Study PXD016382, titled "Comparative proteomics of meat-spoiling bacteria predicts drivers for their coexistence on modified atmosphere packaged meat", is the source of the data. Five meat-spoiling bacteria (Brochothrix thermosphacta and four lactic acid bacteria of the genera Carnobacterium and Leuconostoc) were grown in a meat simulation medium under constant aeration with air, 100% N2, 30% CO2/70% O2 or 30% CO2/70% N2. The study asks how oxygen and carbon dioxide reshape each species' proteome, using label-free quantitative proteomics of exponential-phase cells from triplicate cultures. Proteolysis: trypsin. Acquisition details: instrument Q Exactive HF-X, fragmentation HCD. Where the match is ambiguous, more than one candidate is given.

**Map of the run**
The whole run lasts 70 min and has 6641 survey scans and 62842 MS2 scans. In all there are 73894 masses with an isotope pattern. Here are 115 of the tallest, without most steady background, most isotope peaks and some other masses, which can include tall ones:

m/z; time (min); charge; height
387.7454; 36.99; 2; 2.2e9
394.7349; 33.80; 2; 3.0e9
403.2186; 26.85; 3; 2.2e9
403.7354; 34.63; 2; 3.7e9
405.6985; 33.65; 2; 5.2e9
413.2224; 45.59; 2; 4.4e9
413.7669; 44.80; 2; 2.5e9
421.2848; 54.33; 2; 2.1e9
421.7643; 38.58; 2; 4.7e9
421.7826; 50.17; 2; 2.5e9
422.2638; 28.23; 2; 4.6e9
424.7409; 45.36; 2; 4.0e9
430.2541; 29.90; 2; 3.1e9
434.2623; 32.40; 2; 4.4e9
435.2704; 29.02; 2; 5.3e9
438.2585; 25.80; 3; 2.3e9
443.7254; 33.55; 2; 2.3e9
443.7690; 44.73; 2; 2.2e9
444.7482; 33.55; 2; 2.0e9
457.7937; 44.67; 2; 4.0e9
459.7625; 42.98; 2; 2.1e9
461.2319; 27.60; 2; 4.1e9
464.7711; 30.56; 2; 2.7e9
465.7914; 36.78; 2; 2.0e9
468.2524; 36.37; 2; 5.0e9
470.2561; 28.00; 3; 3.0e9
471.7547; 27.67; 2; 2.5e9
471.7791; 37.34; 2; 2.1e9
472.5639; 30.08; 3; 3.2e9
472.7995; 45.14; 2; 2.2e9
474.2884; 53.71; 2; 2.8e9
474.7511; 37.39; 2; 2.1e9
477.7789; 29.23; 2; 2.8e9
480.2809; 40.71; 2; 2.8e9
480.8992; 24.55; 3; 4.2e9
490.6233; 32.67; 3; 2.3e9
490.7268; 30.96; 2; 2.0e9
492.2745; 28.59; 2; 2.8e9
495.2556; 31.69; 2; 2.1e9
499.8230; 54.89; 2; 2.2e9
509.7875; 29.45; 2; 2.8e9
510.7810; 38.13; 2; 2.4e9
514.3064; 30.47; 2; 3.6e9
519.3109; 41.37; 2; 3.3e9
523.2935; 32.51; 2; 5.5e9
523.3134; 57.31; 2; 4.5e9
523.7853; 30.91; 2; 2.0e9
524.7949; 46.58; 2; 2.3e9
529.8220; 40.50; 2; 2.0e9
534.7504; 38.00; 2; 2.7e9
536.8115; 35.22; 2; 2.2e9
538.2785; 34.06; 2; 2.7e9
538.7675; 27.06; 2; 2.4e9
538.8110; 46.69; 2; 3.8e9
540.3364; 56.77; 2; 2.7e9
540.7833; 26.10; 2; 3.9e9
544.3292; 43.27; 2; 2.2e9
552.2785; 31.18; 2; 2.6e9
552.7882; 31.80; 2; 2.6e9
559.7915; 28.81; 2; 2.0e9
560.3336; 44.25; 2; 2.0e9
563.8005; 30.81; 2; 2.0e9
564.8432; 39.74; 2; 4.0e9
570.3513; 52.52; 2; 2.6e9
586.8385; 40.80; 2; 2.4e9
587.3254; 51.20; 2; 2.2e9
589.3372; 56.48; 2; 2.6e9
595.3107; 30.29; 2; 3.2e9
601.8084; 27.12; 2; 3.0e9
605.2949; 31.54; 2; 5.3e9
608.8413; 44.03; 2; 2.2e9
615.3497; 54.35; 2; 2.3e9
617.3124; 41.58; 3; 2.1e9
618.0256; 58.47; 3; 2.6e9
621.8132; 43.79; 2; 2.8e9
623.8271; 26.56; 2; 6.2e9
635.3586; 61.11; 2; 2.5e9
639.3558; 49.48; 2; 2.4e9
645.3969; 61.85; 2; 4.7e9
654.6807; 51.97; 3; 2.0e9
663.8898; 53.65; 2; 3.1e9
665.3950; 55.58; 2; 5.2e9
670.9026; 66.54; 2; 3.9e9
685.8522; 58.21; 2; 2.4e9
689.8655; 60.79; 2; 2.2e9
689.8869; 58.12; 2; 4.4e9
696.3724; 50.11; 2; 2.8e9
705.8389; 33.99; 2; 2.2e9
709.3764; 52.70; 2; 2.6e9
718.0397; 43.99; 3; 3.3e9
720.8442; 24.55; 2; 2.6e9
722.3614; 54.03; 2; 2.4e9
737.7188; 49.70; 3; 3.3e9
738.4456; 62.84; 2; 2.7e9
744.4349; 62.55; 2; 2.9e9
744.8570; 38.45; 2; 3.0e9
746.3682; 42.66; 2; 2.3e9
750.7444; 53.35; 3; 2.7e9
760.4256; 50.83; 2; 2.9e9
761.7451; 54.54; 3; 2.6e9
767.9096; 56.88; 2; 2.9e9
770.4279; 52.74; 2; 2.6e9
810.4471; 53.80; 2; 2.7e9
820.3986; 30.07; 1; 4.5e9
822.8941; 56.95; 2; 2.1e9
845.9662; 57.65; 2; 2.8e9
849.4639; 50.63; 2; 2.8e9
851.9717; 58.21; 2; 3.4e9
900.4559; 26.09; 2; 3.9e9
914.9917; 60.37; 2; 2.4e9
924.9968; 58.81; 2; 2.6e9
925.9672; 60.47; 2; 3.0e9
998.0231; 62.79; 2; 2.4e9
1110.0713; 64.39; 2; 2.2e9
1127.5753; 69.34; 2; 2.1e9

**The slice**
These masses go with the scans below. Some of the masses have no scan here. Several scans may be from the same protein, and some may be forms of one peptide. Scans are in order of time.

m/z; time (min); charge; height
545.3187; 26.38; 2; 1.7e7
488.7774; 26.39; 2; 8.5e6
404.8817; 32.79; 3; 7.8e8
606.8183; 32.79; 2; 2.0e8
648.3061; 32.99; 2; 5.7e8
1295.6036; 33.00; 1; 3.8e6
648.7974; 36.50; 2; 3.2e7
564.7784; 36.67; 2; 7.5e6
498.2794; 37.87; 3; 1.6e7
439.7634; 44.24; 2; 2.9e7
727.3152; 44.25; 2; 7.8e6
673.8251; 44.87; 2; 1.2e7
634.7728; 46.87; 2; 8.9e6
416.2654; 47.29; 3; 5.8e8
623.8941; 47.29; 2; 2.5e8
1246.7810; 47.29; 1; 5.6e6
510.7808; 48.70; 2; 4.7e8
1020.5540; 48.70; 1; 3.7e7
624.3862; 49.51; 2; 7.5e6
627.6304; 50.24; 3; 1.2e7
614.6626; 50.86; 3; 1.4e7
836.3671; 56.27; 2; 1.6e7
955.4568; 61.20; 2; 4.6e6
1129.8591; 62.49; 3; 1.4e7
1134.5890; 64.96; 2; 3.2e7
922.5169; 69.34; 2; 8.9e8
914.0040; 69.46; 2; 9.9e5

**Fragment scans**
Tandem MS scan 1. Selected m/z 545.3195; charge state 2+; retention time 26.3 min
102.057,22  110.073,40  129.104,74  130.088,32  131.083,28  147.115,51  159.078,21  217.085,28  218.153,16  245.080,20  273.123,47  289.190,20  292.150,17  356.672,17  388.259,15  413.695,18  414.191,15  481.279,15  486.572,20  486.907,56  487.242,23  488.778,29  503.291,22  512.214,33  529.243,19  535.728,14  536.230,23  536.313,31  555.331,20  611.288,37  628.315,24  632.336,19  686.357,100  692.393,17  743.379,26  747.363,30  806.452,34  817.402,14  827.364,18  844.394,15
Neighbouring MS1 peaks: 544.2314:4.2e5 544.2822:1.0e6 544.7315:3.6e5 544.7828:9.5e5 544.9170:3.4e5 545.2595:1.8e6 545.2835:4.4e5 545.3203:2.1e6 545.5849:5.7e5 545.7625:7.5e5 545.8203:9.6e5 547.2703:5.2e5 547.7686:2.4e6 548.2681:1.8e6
Explained peaks: 147.12 y1+ +K, 555.33 y5+, 692.39 y6+ +H, 488.78 y9++ +GIN, 806.45 b8+, 129.10 y1-H2O+, 130.09 y1-NH3+, 536.31 parent-H2O++, 110.07 immonium H
Assignment: LGINHSIAHK
Certainty: likely, 80%
Not ruled out: LGINHSLAHK [long shot, 15%]

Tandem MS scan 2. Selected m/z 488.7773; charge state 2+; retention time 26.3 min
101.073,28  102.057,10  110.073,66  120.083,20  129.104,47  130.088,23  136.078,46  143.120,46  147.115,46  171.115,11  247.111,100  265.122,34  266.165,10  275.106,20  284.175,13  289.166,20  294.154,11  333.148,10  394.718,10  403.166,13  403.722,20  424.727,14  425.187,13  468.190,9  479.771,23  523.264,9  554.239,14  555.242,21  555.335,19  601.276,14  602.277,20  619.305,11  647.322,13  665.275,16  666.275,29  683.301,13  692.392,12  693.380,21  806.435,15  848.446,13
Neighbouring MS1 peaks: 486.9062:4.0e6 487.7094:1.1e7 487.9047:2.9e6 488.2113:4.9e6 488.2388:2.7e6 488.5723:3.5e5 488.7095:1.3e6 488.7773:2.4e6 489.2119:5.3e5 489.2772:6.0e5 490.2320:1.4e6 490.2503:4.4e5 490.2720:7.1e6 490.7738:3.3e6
Explained peaks: 147.12 y1+ +K, 284.18 y2+ +H, 555.34 y5+ +SIA, 692.39 y6+ +H, 806.44 y7+ +N, 403.72 y7++, 171.12 b2+ +GI, 693.38 b7+, 129.10 y1-H2O+, 130.09 y1-NH3+, 266.17 y2-H2O+, 394.72 y7-H2O++, 143.12 a2+, 479.77 parent-H2O++, 110.07 immonium H
Assignment: GINHSIAHK
Certainty: likely, 80%
Not ruled out: GINHSLAHK [long shot, 15%]

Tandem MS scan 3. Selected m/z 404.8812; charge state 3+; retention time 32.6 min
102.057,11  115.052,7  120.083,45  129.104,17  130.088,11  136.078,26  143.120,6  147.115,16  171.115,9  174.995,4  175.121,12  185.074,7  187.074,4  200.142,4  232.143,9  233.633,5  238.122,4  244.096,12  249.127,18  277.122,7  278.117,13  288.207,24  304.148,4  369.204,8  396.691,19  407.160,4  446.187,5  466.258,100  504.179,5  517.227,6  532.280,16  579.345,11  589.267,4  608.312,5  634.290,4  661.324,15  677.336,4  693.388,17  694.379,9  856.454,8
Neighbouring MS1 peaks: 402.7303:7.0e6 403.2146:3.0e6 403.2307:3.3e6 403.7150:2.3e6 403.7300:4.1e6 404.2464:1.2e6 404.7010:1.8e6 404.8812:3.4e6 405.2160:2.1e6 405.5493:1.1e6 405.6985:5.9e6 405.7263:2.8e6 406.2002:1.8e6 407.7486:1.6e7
Explained peaks: 175.12 y1+ +R, 232.14 y2+ +G, 369.20 y3+ +H, 466.26 y4+ +P, 233.63 y4++, 579.35 y5+ +I, 693.39 y6+ +N, 856.45 y7+ +Y, 171.12 b2+ +IG, 634.29 b6+, 143.12 a2+, 200.14 a3+, 115.05 int GG, 187.07 int GE, 244.10 int GGE, 278.12 int YN, 407.16 int EYN, 102.06 immonium E, 136.08 immonium Y
Assignment: IGGEYNIPHGR
Certainty: near certain, 99%

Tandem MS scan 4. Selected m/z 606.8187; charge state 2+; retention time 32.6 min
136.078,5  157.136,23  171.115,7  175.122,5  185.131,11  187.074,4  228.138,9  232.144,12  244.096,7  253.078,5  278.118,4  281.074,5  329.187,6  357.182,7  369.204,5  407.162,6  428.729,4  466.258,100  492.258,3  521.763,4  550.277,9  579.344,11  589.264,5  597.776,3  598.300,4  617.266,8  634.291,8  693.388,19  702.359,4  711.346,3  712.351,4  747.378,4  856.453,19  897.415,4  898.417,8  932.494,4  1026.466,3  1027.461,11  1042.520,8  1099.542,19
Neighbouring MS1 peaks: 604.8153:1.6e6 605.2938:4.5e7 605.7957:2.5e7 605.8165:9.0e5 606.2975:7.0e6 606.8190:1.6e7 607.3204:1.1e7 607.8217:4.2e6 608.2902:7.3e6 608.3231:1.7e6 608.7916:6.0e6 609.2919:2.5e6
Same neutral mass as scan 3, in a different charge state and at about the same time. Recurring here: that scan's b6+, y1+, y2+, y3+, y4+, y5+, y6+ and y7+.
Explained peaks: 175.12 y1+ +R, 232.14 y2+ +G, 369.20 y3+ +H, 466.26 y4+ +P, 579.34 y5+ +I, 693.39 y6+ +N, 856.45 y7+ +Y, 428.73 y7++, 1042.52 y9+ +GE, 521.76 y9++, 1099.54 y10+ +G, 550.28 y10++, 171.12 b2+ +IG, 228.14 b3+ +G, 357.18 b4+ +E, 634.29 b6+ +YN, 747.38 b7+ +I, 617.27 b6-NH3+, 329.19 a4+, 598.30 parent-NH3++, 187.07 int GE, 244.10 int GGE, 278.12 int YN, 407.16 int EYN, 136.08 immonium Y
Assignment: IGGEYNIPHGR
Certainty: near certain, 99%

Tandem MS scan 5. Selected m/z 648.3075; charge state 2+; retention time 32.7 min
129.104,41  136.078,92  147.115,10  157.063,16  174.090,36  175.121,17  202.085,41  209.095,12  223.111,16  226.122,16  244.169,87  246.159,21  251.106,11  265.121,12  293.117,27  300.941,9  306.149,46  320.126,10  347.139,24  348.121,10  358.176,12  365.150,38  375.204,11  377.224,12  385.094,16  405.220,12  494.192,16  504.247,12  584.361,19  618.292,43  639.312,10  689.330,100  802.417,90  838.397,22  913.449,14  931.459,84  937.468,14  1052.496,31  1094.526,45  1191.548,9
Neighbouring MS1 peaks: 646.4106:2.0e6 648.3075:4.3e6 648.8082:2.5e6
Explained peaks: 175.12 y1+ +R, 246.16 y2+ +A, 375.20 y3+ +E, 504.25 y4+ +E, 618.29 y5+ +N, 689.33 y6+ +A, 802.42 y7+ +L, 931.46 y8+ +E, 1094.53 y9+ +Y, 202.09 b2+ +NS, 365.15 b3+ +Y, 494.19 b4+ +E, 358.18 y3-NH3+, 913.45 y8-H2O+, 347.14 b3-H2O+, 348.12 b3-NH3+, 174.09 a2+, 223.11 int SY-CO, 251.11 int SY, 265.12 int YE-CO, 293.12 int YE, 136.08 immonium Y
Assignment: NSYELANEEAR
Certainty: near certain, 99%

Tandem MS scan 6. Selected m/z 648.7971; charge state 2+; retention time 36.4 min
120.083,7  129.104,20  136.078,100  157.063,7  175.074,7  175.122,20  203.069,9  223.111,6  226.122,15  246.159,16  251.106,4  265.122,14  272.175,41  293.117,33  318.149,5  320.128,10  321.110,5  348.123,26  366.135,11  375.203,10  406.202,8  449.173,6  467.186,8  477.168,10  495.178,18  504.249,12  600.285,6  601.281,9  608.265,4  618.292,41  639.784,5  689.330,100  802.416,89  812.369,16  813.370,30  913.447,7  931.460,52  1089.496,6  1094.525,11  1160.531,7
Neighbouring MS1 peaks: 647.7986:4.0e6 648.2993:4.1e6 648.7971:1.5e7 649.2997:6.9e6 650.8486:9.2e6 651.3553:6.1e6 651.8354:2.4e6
Against scan 5, the neutral mass is about 0.98 Da heavier. Shared peaks include that scan's y2+, y3+, y4+, y5+, y6+, y7+, y8+ and y9+. Moved by the same mass: scan 5's b2+ to 203.07, b3+ to 366.14, b4+ to 495.18.
Explained peaks: 175.12 y1+ +R, 246.16 y2+ +A, 375.20 y3+ +E, 504.25 y4+ +E, 618.29 y5+ +N, 689.33 y6+ +A, 802.42 y7+ +L, 931.46 y8+ +E, 1094.53 y9+ +Y, 203.07 b2+ +N[+0.9840]S, 366.14 b3+ +Y, 495.18 b4+ +E, 608.27 b5+ +L, 600.29 y5-H2O+, 913.45 y8-H2O+, 348.12 b3-H2O+, 477.17 b4-H2O+, 175.07 a2+, 467.19 a4+, 223.11 int SY-CO, 251.11 int SY, 265.12 int YE-CO, 293.12 int YE, 406.20 int YEL, 136.08 immonium Y
Assignment: N[+0.9840]SYELANEEAR
Certainty: near certain, 98%

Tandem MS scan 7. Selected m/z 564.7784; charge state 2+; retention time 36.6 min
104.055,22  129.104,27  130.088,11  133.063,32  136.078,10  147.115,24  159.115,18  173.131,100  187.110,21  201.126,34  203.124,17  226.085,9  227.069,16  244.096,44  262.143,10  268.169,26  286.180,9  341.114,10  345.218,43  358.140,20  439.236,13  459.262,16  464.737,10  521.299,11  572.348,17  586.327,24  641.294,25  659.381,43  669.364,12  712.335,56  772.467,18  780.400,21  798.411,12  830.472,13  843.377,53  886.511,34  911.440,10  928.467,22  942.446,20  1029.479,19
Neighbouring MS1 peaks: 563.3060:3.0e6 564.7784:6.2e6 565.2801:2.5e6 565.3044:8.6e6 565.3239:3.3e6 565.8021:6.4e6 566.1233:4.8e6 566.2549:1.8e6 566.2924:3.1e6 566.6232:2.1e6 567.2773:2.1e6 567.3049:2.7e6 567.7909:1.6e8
Explained peaks: 439.24 y3+ +YTR, 641.29 y5+ +SD, 712.34 y6+ +A, 843.38 y7+ +M, 942.45 y8+ +V, 1029.48 y9+ +S, 187.11 b2+ +VS, 286.18 b3+ +V, 268.17 b3-H2O+, 159.12 a2+, 104.06 immonium M, 136.08 immonium Y
Assignment: VSVMASDYTR
Certainty: near certain, 99%

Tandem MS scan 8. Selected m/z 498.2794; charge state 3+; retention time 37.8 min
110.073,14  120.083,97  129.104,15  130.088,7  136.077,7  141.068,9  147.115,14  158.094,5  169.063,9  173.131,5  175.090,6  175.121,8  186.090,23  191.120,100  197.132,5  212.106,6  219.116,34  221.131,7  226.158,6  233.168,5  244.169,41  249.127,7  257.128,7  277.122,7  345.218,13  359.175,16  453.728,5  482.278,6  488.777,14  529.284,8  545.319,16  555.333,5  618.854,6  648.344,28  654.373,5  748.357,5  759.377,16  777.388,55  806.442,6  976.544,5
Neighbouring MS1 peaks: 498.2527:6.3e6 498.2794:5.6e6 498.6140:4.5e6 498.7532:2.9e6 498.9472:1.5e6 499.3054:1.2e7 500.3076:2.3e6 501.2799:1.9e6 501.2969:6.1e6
Explained peaks: 147.12 y1+ +K, 555.33 y5+, 806.44 y7+ +NH, 976.54 y9+ +GI, 488.78 y9++, 545.32 y10++ +L, 618.85 y11++ +F, 654.37 y12++ +A, 186.09 b2+ +AN, 257.13 b3+ +A, 129.10 y1-H2O+, 130.09 y1-NH3+, 169.06 b2-NH3+, 158.09 a2+, 110.07 immonium H, 120.08 immonium F
Assignment: ANAFLGINHSIAHK
Certainty: likely, 80%
Not ruled out: ANAFLGINHSLAHK [long shot, 15%]

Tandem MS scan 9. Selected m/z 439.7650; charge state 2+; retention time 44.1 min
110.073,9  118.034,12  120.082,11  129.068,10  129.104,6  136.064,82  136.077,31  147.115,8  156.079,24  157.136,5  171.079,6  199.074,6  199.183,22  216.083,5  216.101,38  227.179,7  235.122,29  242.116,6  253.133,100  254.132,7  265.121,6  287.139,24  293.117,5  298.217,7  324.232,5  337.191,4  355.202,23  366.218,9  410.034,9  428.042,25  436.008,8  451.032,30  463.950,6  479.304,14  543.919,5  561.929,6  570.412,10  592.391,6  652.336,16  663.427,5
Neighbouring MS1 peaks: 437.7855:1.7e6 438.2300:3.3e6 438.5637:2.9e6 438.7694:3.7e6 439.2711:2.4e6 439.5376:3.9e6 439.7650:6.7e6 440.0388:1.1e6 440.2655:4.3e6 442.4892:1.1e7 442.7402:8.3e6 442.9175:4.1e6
Explained peaks: 156.08 y1+ +H, 253.13 y2+ +P, 366.22 y3+ +L, 479.30 y4+ +L, 592.39 y5+ +I, 663.43 y6+ +A, 216.10 b2+ +TN, 287.14 b3+ +A, 235.12 y2-H2O+, 199.07 b2-NH3+, 298.22 int AIL, 324.23 int LLP, 110.07 immonium H
Assignment: TNAILLPH
Certainty: near certain, 99%

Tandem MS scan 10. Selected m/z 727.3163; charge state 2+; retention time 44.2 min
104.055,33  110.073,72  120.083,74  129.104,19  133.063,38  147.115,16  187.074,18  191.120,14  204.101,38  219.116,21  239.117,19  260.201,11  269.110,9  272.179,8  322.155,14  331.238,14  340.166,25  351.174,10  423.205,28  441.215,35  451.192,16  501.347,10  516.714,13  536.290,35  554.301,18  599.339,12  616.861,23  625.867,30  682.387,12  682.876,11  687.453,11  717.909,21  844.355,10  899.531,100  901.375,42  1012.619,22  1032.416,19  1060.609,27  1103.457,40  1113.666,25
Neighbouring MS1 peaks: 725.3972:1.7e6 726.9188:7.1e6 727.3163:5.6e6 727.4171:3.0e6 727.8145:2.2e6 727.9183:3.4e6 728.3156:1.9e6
Explained peaks: 133.06 y1+ +N, 204.10 y2+ +A, 351.17 y3+ +F, 269.11 b2+ +MH, 844.36 b8+, 901.38 b9+ +G, 451.19 b9++, 1032.42 b10+ +M, 516.71 b10++, 1103.46 b11+ +A, 187.07 y2-NH3+, 191.12 int AF-CO, 219.12 int AF, 104.06 immonium M, 110.07 immonium H, 120.08 immonium F
Assignment: MHNASTMAGMAFAN
Certainty: near certain, 99%

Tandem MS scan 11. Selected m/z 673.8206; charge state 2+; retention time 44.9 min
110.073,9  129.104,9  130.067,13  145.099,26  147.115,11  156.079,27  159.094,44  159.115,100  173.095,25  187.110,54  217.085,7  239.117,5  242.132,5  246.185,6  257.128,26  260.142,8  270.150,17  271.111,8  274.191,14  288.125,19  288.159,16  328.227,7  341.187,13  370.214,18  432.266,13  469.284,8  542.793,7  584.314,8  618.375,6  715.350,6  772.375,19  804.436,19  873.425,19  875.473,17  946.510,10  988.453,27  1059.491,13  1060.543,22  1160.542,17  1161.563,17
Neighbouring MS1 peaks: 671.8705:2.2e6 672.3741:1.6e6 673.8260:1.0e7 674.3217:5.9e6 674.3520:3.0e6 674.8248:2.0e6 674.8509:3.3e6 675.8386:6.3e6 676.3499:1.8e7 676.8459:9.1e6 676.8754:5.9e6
Explained peaks: 156.08 y1+ +H, 257.13 y2+ +T, 370.21 y3+ +L, 469.28 y4+ +V, 584.31 y5+ +D, 715.35 y6+ +M, 772.38 y7+ +G, 873.43 y8+ +T, 988.45 y9+ +D, 1059.49 y10+ +A, 1160.54 y11+ +T, 187.11 b2+ +SV, 288.16 b3+ +T, 239.12 y2-H2O+, 270.15 b3-H2O+, 341.19 b4-H2O+, 159.12 a2+, 145.10 int TA-CO, 173.10 int TA, 217.09 int DT, 288.13 int TAD, 110.07 immonium H
Assignment: SVTADTGMDVLTH
Certainty: very likely, 90%

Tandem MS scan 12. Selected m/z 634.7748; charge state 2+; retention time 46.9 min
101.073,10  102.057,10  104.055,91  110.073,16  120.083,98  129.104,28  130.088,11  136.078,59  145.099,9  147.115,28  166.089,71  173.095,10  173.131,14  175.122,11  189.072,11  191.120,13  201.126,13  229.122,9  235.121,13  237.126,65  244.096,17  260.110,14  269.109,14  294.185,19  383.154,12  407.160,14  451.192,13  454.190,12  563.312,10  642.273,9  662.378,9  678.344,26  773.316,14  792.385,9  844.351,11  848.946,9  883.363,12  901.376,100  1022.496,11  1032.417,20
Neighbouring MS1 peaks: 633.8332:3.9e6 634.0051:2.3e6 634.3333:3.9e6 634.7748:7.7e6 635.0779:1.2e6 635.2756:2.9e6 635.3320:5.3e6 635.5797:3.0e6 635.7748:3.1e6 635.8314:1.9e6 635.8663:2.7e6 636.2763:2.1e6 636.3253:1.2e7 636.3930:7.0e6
Relative to scan 10, the neutral mass is about 185.08 Da lighter. Shared peaks include that scan's b2+, b8+, b9+, b9++ and b10+. Shifted by that mass: that scan's y3+ to 166.09 (y1+ here).
Explained peaks: 166.09 y1+ +F, 237.13 y2+ +A, 269.11 b2+ +MH, 383.15 b3+ +N, 454.19 b4+ +A, 642.27 b6+ +ST, 773.32 b7+ +M, 844.35 b8+ +A, 901.38 b9+ +G, 451.19 b9++, 1032.42 b10+ +M, 883.36 b9-H2O+, 189.07 int GM, 260.11 int MAG, 104.06 immonium M, 110.07 immonium H, 120.08 immonium F
Assignment: MHNASTMAGMAF
Certainty: near certain, 99%

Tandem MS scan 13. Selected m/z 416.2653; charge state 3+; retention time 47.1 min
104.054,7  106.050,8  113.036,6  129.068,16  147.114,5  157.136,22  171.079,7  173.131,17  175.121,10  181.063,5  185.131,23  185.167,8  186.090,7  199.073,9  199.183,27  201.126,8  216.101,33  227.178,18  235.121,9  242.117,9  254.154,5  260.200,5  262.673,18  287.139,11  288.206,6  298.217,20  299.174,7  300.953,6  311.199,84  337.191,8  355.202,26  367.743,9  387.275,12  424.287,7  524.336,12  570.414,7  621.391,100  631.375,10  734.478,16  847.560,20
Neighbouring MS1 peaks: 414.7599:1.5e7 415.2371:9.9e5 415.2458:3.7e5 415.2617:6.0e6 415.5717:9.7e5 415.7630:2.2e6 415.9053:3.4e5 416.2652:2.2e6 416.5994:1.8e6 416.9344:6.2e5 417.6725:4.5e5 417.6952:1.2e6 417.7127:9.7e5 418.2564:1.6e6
Compared with scan 9, the neutral mass is about 368.26 Da heavier. The peaks in common include that scan's b2+ and b3+. Moved by the same mass: that scan's y1+ to 524.34 (y4+ here), y2+ to 621.39 (y5+ here), y3+ to 734.48 (y6+ here), y4+ to 847.56 (y7+ here).
Explained peaks: 175.12 y1+ +R, 288.21 y2+ +I, 387.28 y3+ +V, 524.34 y4+ +H, 262.67 y4++, 621.39 y5+ +P, 311.20 y5++, 734.48 y6+ +L, 367.74 y6++, 847.56 y7+ +L, 424.29 y7++, 216.10 b2+ +TN, 287.14 b3+ +A, 199.07 b2-NH3+, 157.14 int AI-CO, 185.13 int AI, 186.09 int NA, 199.18 int IL-CO, 227.18 int IL, 235.12 int PH, 298.22 int AIL, 299.17 int NAI
Assignment: TNAILLPHVIR
Certainty: near certain, 99%

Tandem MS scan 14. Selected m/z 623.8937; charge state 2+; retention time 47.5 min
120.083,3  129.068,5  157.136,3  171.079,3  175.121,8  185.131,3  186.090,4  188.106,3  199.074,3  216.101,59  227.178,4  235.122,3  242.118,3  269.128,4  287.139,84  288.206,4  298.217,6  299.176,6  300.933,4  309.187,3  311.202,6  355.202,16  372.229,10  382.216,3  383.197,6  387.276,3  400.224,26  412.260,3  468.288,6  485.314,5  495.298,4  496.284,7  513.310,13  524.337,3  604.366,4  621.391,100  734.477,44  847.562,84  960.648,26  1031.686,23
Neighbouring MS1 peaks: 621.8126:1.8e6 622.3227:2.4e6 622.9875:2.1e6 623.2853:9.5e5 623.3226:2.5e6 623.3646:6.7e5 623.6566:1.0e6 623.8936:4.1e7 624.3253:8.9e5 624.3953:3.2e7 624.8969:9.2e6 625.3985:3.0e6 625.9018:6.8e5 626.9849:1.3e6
Same neutral mass as scan 13, at another charge and at about the same time. Shared peaks include that scan's y1+, y2+, y3+, y4+, y5+, y5++, y6+ and y7+.
Explained peaks: 175.12 y1+ +R, 288.21 y2+ +I, 387.28 y3+ +V, 524.34 y4+ +H, 621.39 y5+ +P, 311.20 y5++, 734.48 y6+ +L, 847.56 y7+ +L, 960.65 y8+ +I, 1031.69 y9+ +A, 216.10 b2+ +TN, 287.14 b3+ +A, 400.22 b4+ +I, 513.31 b5+ +L, 604.37 y5-NH3+, 199.07 b2-NH3+, 269.13 b3-H2O+, 382.22 b4-H2O+, 383.20 b4-NH3+, 495.30 b5-H2O+, 496.28 b5-NH3+, 188.11 a2+, 372.23 a4+, 485.31 a5+, 157.14 int AI-CO, 185.13 int AI, 186.09 int NA, 227.18 int IL, 235.12 int PH, 298.22 int AIL, 299.18 int NAI, 412.26 int NAIL
Assignment: TNAILLPHVIR
Certainty: near certain, 99%

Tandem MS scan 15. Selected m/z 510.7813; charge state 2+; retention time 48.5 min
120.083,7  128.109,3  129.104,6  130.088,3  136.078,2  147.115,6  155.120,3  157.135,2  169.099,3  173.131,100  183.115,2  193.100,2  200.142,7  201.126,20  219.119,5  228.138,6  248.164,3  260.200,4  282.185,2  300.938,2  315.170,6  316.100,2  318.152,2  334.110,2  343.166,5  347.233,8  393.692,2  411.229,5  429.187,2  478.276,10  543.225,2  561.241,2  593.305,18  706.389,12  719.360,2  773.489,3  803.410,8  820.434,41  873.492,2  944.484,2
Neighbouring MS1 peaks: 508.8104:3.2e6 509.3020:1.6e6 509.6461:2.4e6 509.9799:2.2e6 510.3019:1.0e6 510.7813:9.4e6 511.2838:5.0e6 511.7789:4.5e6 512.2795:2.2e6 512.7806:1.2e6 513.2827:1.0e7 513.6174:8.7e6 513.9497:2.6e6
Explained peaks: 147.12 y1+ +K, 260.20 y2+ +L, 347.23 y3+ +S, 478.28 y4+ +M, 593.31 y5+ +D, 706.39 y6+ +I, 820.43 y7+ +N, 201.13 b2+ +SL, 315.17 b3+ +N, 129.10 y1-H2O+, 130.09 y1-NH3+, 803.41 y7-NH3+, 183.12 b2-H2O+, 411.23 b4-NH3+, 173.13 a2+, 200.14 int LN-CO, 228.14 int LN, 316.10 int DMS-H2O, 334.11 int DMS, 343.17 int NID
Assignment: SLNIDMSLK
Certainty: near certain, 99%

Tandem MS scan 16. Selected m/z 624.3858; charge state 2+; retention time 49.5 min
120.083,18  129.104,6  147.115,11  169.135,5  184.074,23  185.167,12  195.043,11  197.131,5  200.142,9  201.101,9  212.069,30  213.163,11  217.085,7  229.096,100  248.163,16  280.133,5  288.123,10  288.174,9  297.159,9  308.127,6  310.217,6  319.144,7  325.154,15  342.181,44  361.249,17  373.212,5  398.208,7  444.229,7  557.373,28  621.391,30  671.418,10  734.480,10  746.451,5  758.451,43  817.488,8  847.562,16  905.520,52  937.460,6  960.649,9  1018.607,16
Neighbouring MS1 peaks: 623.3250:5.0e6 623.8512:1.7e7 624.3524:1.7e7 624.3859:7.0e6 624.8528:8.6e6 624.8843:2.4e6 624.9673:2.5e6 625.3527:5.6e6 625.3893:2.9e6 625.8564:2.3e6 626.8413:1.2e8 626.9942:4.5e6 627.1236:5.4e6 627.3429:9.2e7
Compared with scan 13, the neutral mass is about 0.98 Da heavier. Recurring here: scan 13's y5+, y6+ and y7+. Moved by the same mass: scan 13's b2+ to 217.09, b3+ to 288.12.
Explained peaks: 621.39 y5+, 734.48 y6+ +L, 847.56 y7+ +L, 960.65 y8+ +I, 217.09 b2+ +TN[+0.9840], 288.12 b3+ +A
Assignment: TN[+0.9840]AILLPHVIR
Certainty: likely, 80%

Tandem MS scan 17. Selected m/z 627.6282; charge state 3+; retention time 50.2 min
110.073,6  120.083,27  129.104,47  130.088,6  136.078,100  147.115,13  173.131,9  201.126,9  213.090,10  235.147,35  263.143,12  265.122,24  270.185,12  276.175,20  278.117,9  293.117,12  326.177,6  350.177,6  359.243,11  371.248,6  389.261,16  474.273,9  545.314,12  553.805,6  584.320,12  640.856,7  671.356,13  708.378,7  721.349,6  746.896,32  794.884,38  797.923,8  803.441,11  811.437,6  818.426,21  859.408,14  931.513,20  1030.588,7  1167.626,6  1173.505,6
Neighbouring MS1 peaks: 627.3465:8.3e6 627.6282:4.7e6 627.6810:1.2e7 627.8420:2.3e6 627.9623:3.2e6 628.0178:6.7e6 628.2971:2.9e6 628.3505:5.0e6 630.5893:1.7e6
Explained peaks: 359.24 y3+ +IAR, 474.27 y4+ +D, 545.31 y5+ +A, 708.38 y6+ +Y, 721.35 y12++, 794.88 y13++ +F, 859.41 y14++ +E, 293.12 b2+ +YE, 1173.51 b9+, 265.12 a2+, 120.08 immonium F, 136.08 immonium Y
Assignment: YEFFRADEDYADIAR
Certainty: near certain, 99%
Likely interfering peptide: VYSLGQTTVIFSGAATHK/3 at m/z 627.35, with 147.12 y1+, 263.14 b2+, 350.18 b3+, 584.32 y6+, 671.36 y7+, 818.43 y8+, 931.51 y9+, 1030.59 y10+

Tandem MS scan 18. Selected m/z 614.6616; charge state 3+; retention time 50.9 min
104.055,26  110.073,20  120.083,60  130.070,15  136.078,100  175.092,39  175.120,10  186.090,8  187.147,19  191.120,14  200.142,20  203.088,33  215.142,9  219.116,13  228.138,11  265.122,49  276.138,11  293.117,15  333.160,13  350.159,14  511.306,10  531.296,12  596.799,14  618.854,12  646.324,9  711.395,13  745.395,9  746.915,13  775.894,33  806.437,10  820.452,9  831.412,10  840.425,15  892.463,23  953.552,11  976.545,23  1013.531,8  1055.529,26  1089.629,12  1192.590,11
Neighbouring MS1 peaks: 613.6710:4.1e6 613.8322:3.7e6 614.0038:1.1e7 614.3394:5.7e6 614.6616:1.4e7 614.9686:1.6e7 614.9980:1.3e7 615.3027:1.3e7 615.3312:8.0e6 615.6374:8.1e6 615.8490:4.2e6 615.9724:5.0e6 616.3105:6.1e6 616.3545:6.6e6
Explained peaks: 806.44 y7+, 976.55 y9+ +GI, 1089.63 y10+ +L, 618.85 y11++ +F, 711.40 y13++ +NA, 746.92 y14++ +A, 820.45 y15++ +F, 203.09 b2+ +MA, 350.16 b3+ +F, 175.09 a2+, 333.16 int FAN, 104.06 immonium M, 110.07 immonium H, 120.08 immonium F
Assignment: MAFANAFLGINHSIAHK
Certainty: very likely, 90%

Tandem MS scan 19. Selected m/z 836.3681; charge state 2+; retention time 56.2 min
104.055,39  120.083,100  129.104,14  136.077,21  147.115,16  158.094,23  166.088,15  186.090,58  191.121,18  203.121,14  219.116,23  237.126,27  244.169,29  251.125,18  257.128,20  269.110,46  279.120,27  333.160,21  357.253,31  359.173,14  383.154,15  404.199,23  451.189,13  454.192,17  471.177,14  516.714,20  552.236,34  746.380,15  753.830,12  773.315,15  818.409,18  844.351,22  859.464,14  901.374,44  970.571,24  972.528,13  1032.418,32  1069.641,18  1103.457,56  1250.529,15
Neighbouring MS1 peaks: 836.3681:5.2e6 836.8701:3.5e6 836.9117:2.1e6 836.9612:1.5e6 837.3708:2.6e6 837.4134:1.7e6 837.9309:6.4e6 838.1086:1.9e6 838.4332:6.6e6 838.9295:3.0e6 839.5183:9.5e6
Compared with scan 10, this peptide measures about 218.10 Da heavier. The peaks in common include scan 10's b2+, b8+, b9+, b9++, b10+, b10++ and b11+.
Explained peaks: 166.09 y1+ +F, 237.13 y2+ +A, 269.11 b2+ +MH, 383.15 b3+ +N, 454.19 b4+ +A, 773.32 b7+ +STM, 844.35 b8+ +A, 901.37 b9+ +G, 451.19 b9++, 1032.42 b10+ +M, 516.71 b10++, 1103.46 b11+ +A, 552.24 b11++, 1250.53 b12+ +F, 753.83 b15++ +ANA, 219.12 y2-H2O+, 333.16 y3-H2O+, 404.20 y4-H2O+, 158.09 int NA-CO, 186.09 int NA, 257.13 int ANA, 104.06 immonium M, 120.08 immonium F
Assignment: MHNASTMAGMAFANAF
Certainty: near certain, 99%

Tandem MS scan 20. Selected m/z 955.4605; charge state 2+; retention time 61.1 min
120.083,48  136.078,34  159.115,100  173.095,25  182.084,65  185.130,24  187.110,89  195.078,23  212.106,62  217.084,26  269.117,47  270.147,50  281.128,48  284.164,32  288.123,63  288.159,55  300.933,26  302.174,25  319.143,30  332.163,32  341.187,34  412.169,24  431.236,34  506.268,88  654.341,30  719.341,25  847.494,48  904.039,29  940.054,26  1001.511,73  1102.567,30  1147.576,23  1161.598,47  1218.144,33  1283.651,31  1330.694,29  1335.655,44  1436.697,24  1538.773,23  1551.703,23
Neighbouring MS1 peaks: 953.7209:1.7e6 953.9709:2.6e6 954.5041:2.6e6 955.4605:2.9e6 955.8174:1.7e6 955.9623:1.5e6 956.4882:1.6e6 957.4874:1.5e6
Compared with scan 11, this peptide measures about 563.28 Da heavier. The peaks in common include that scan's b2+ and b3+. Shifted by that mass: that scan's y5+ to 1147.58 (y10+ here), y7+ to 1335.66 (y12+ here), y8+ to 1436.70 (y13+ here).
Explained peaks: 182.08 y1+ +Y, 269.12 y2+ +S, 719.34 y6+, 1147.58 y10+, 1335.66 y12+ +GM, 1436.70 y13+ +T, 187.11 b2+ +SV, 288.16 b3+ +T, 270.15 b3-H2O+, 341.19 b4-H2O+, 159.12 a2+, 288.12 int TAD, 136.08 immonium Y
Assignment: SVTADTGMDVLTHAIESY
Certainty: very likely, 90%

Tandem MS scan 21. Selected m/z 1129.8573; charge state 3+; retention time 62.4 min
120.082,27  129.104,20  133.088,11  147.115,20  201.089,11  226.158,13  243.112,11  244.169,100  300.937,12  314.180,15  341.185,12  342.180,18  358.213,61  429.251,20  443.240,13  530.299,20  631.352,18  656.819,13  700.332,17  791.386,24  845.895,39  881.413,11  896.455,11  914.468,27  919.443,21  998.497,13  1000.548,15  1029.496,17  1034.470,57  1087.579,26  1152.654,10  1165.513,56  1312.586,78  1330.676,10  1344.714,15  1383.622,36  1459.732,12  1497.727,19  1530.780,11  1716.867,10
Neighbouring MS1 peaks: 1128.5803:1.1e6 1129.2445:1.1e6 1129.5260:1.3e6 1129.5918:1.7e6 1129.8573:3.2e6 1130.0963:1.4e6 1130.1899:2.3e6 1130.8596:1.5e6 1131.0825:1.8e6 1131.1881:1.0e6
Explained peaks: 147.12 y1+ +K, 244.17 y2+ +P, 358.21 y3+ +N, 429.25 y4+ +A, 530.30 y5+ +T, 631.35 y6+ +T, 791.39 y7+ +C[+57.0215], 919.44 y8+ +Q, 1034.47 y9+ +D, 1165.51 y10+ +M, 1312.59 y11+ +F, 1383.62 y12+ +A, 243.11 b3+ +GQG, 342.18 b4+ +V, 700.33 b7+ +TQE, 914.47 b9+ +TL, 1029.50 b10+ +D, 1330.68 b13+ +TTV, 129.10 y1-H2O+, 226.16 y2-H2O+, 341.19 y3-NH3+, 896.46 b9-H2O+, 201.09 int AE, 120.08 immonium F
Assignment: GQGVTQETLDTTVDNMAELAFMDQC[+57.0215]TTANPK as its M+1 isotope
Certainty: very likely, 95%

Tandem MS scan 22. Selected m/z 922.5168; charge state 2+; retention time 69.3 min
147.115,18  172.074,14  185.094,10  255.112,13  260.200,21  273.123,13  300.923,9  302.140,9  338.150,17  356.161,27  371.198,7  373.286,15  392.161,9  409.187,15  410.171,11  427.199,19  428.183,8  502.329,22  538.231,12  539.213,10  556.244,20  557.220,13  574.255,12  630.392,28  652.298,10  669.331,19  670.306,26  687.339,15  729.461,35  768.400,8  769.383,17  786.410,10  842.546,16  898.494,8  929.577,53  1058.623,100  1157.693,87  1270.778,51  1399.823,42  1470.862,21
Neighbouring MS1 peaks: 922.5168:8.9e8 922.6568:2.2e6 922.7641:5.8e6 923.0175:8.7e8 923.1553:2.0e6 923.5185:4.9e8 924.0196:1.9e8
Explained peaks: 147.12 y1+ +K, 260.20 y2+ +I, 373.29 y3+ +I, 502.33 y4+ +E, 630.39 y5+ +Q, 729.46 y6+ +V, 842.55 y7+ +L, 929.58 y8+ +S, 1058.62 y9+ +E, 1157.69 y10+ +V, 1270.78 y11+ +L, 1399.82 y12+ +E, 1470.86 y13+ +A, 172.07 b2+ +GN, 273.12 b3+ +T, 574.26 b6+ +TAE, 687.34 b7+ +L, 786.41 b8+ +V, 255.11 b3-H2O+, 356.16 b4-H2O+, 427.20 b5-H2O+, 428.18 b5-NH3+, 556.24 b6-H2O+, 669.33 b7-H2O+, 768.40 b8-H2O+, 769.38 b8-NH3+, 302.14 int TAE, 371.20 int QEI
Assignment: GNTTAELVESLVQEIIK
Certainty: near certain, 99%

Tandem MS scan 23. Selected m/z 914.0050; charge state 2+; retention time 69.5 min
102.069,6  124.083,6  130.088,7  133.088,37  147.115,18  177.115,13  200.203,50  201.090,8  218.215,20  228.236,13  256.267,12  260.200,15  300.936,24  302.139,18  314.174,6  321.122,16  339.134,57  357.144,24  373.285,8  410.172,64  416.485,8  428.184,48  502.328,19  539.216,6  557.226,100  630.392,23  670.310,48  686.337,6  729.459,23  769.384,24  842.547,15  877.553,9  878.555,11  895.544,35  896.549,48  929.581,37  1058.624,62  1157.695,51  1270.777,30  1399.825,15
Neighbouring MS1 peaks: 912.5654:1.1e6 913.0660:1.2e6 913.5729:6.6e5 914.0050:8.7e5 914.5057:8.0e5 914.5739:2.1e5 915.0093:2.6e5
Relative to scan 22, this peptide measures about 17.02 Da lighter. Shared peaks include that scan's y5+, y6+, y7+, y8+, y9+, y10+, y11+ and y12+. Moved by the same mass: scan 22's b6+ to 557.23, b7+ to 670.31, b8+ to 769.38.
Explained peaks: 147.12 y1+ +K, 260.20 y2+ +I, 373.29 y3+ +I, 502.33 y4+ +E, 630.39 y5+ +Q, 729.46 y6+ +V, 842.55 y7+ +L, 929.58 y8+ +S, 1058.62 y9+ +E, 1157.70 y10+ +V, 1270.78 y11+ +L, 1399.83 y12+ +E, 357.14 b4+, 428.18 b5+ +A, 557.23 b6+ +E, 670.31 b7+ +L, 769.38 b8+ +V, 130.09 y1-NH3+, 339.13 b4-H2O+, 410.17 b5-H2O+, 539.22 b6-H2O+, 201.09 int AE, 302.14 int TAE, 314.17 int AEL
Assignment: GN[-17.0265]TTAELVESLVQEIIK
Certainty: likely, 70%

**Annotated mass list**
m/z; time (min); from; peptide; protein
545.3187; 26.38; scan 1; LGINHSIAHK (I or L uncertain); adhE
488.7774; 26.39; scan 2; GINHSIAHK (I or L uncertain); adhE
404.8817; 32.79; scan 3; IGGEYNIPHGR; adhE
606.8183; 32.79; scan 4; IGGEYNIPHGR; adhE
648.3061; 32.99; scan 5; NSYELANEEAR; adhE
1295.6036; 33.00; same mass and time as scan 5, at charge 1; NSYELANEEAR; adhE
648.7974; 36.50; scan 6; N[+0.9840]SYELANEEAR; adhE
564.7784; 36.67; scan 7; VSVMASDYTR; adhE
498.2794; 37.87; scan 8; ANAFLGINHSIAHK (I or L uncertain); adhE
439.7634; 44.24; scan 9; TNAILLPH; adhE
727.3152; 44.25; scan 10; MHNASTMAGMAFAN; adhE
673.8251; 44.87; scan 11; SVTADTGMDVLTH; adhE
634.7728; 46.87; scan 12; MHNASTMAGMAF; adhE
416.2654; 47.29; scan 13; TNAILLPHVIR; adhE
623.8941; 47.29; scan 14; TNAILLPHVIR; adhE
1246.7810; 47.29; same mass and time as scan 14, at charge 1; TNAILLPHVIR; adhE
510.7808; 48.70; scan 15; SLNIDMSLK; adhE
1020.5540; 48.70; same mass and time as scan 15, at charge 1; SLNIDMSLK; adhE
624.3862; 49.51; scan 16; TN[+0.9840]AILLPHVIR (uncertain); adhE, if the peptide is right
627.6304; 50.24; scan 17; YEFFRADEDYADIAR; adhE
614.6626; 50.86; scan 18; MAFANAFLGINHSIAHK; adhE
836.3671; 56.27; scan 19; MHNASTMAGMAFANAF; adhE
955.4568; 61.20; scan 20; SVTADTGMDVLTHAIESY; adhE
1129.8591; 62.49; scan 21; GQGVTQETLDTTVDNMAELAFMDQC[+57.0215]TTANPK as its M+1 isotope; adhE
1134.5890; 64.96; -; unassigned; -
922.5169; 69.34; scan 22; GNTTAELVESLVQEIIK; adhE
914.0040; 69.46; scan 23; GN[-17.0265]TTAELVESLVQEIIK (uncertain); adhE, if the peptide is right

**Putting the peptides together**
- Scans 1, 2, 3, 4, 5, 6, 7, 8, 9, 10, 11, 12, 13, 14, 15, 17, 18, 19, 20, 21 and 22: 18 peptides of Aldehyde-alcohol dehydrogenase (adhE, A0AAW9JXB7). These scans cover residues 654-681, 697-707, 710-757, 772-786, 792-808 and 812-851 of its 869 residues. Scans 16 and 23 may belong here too.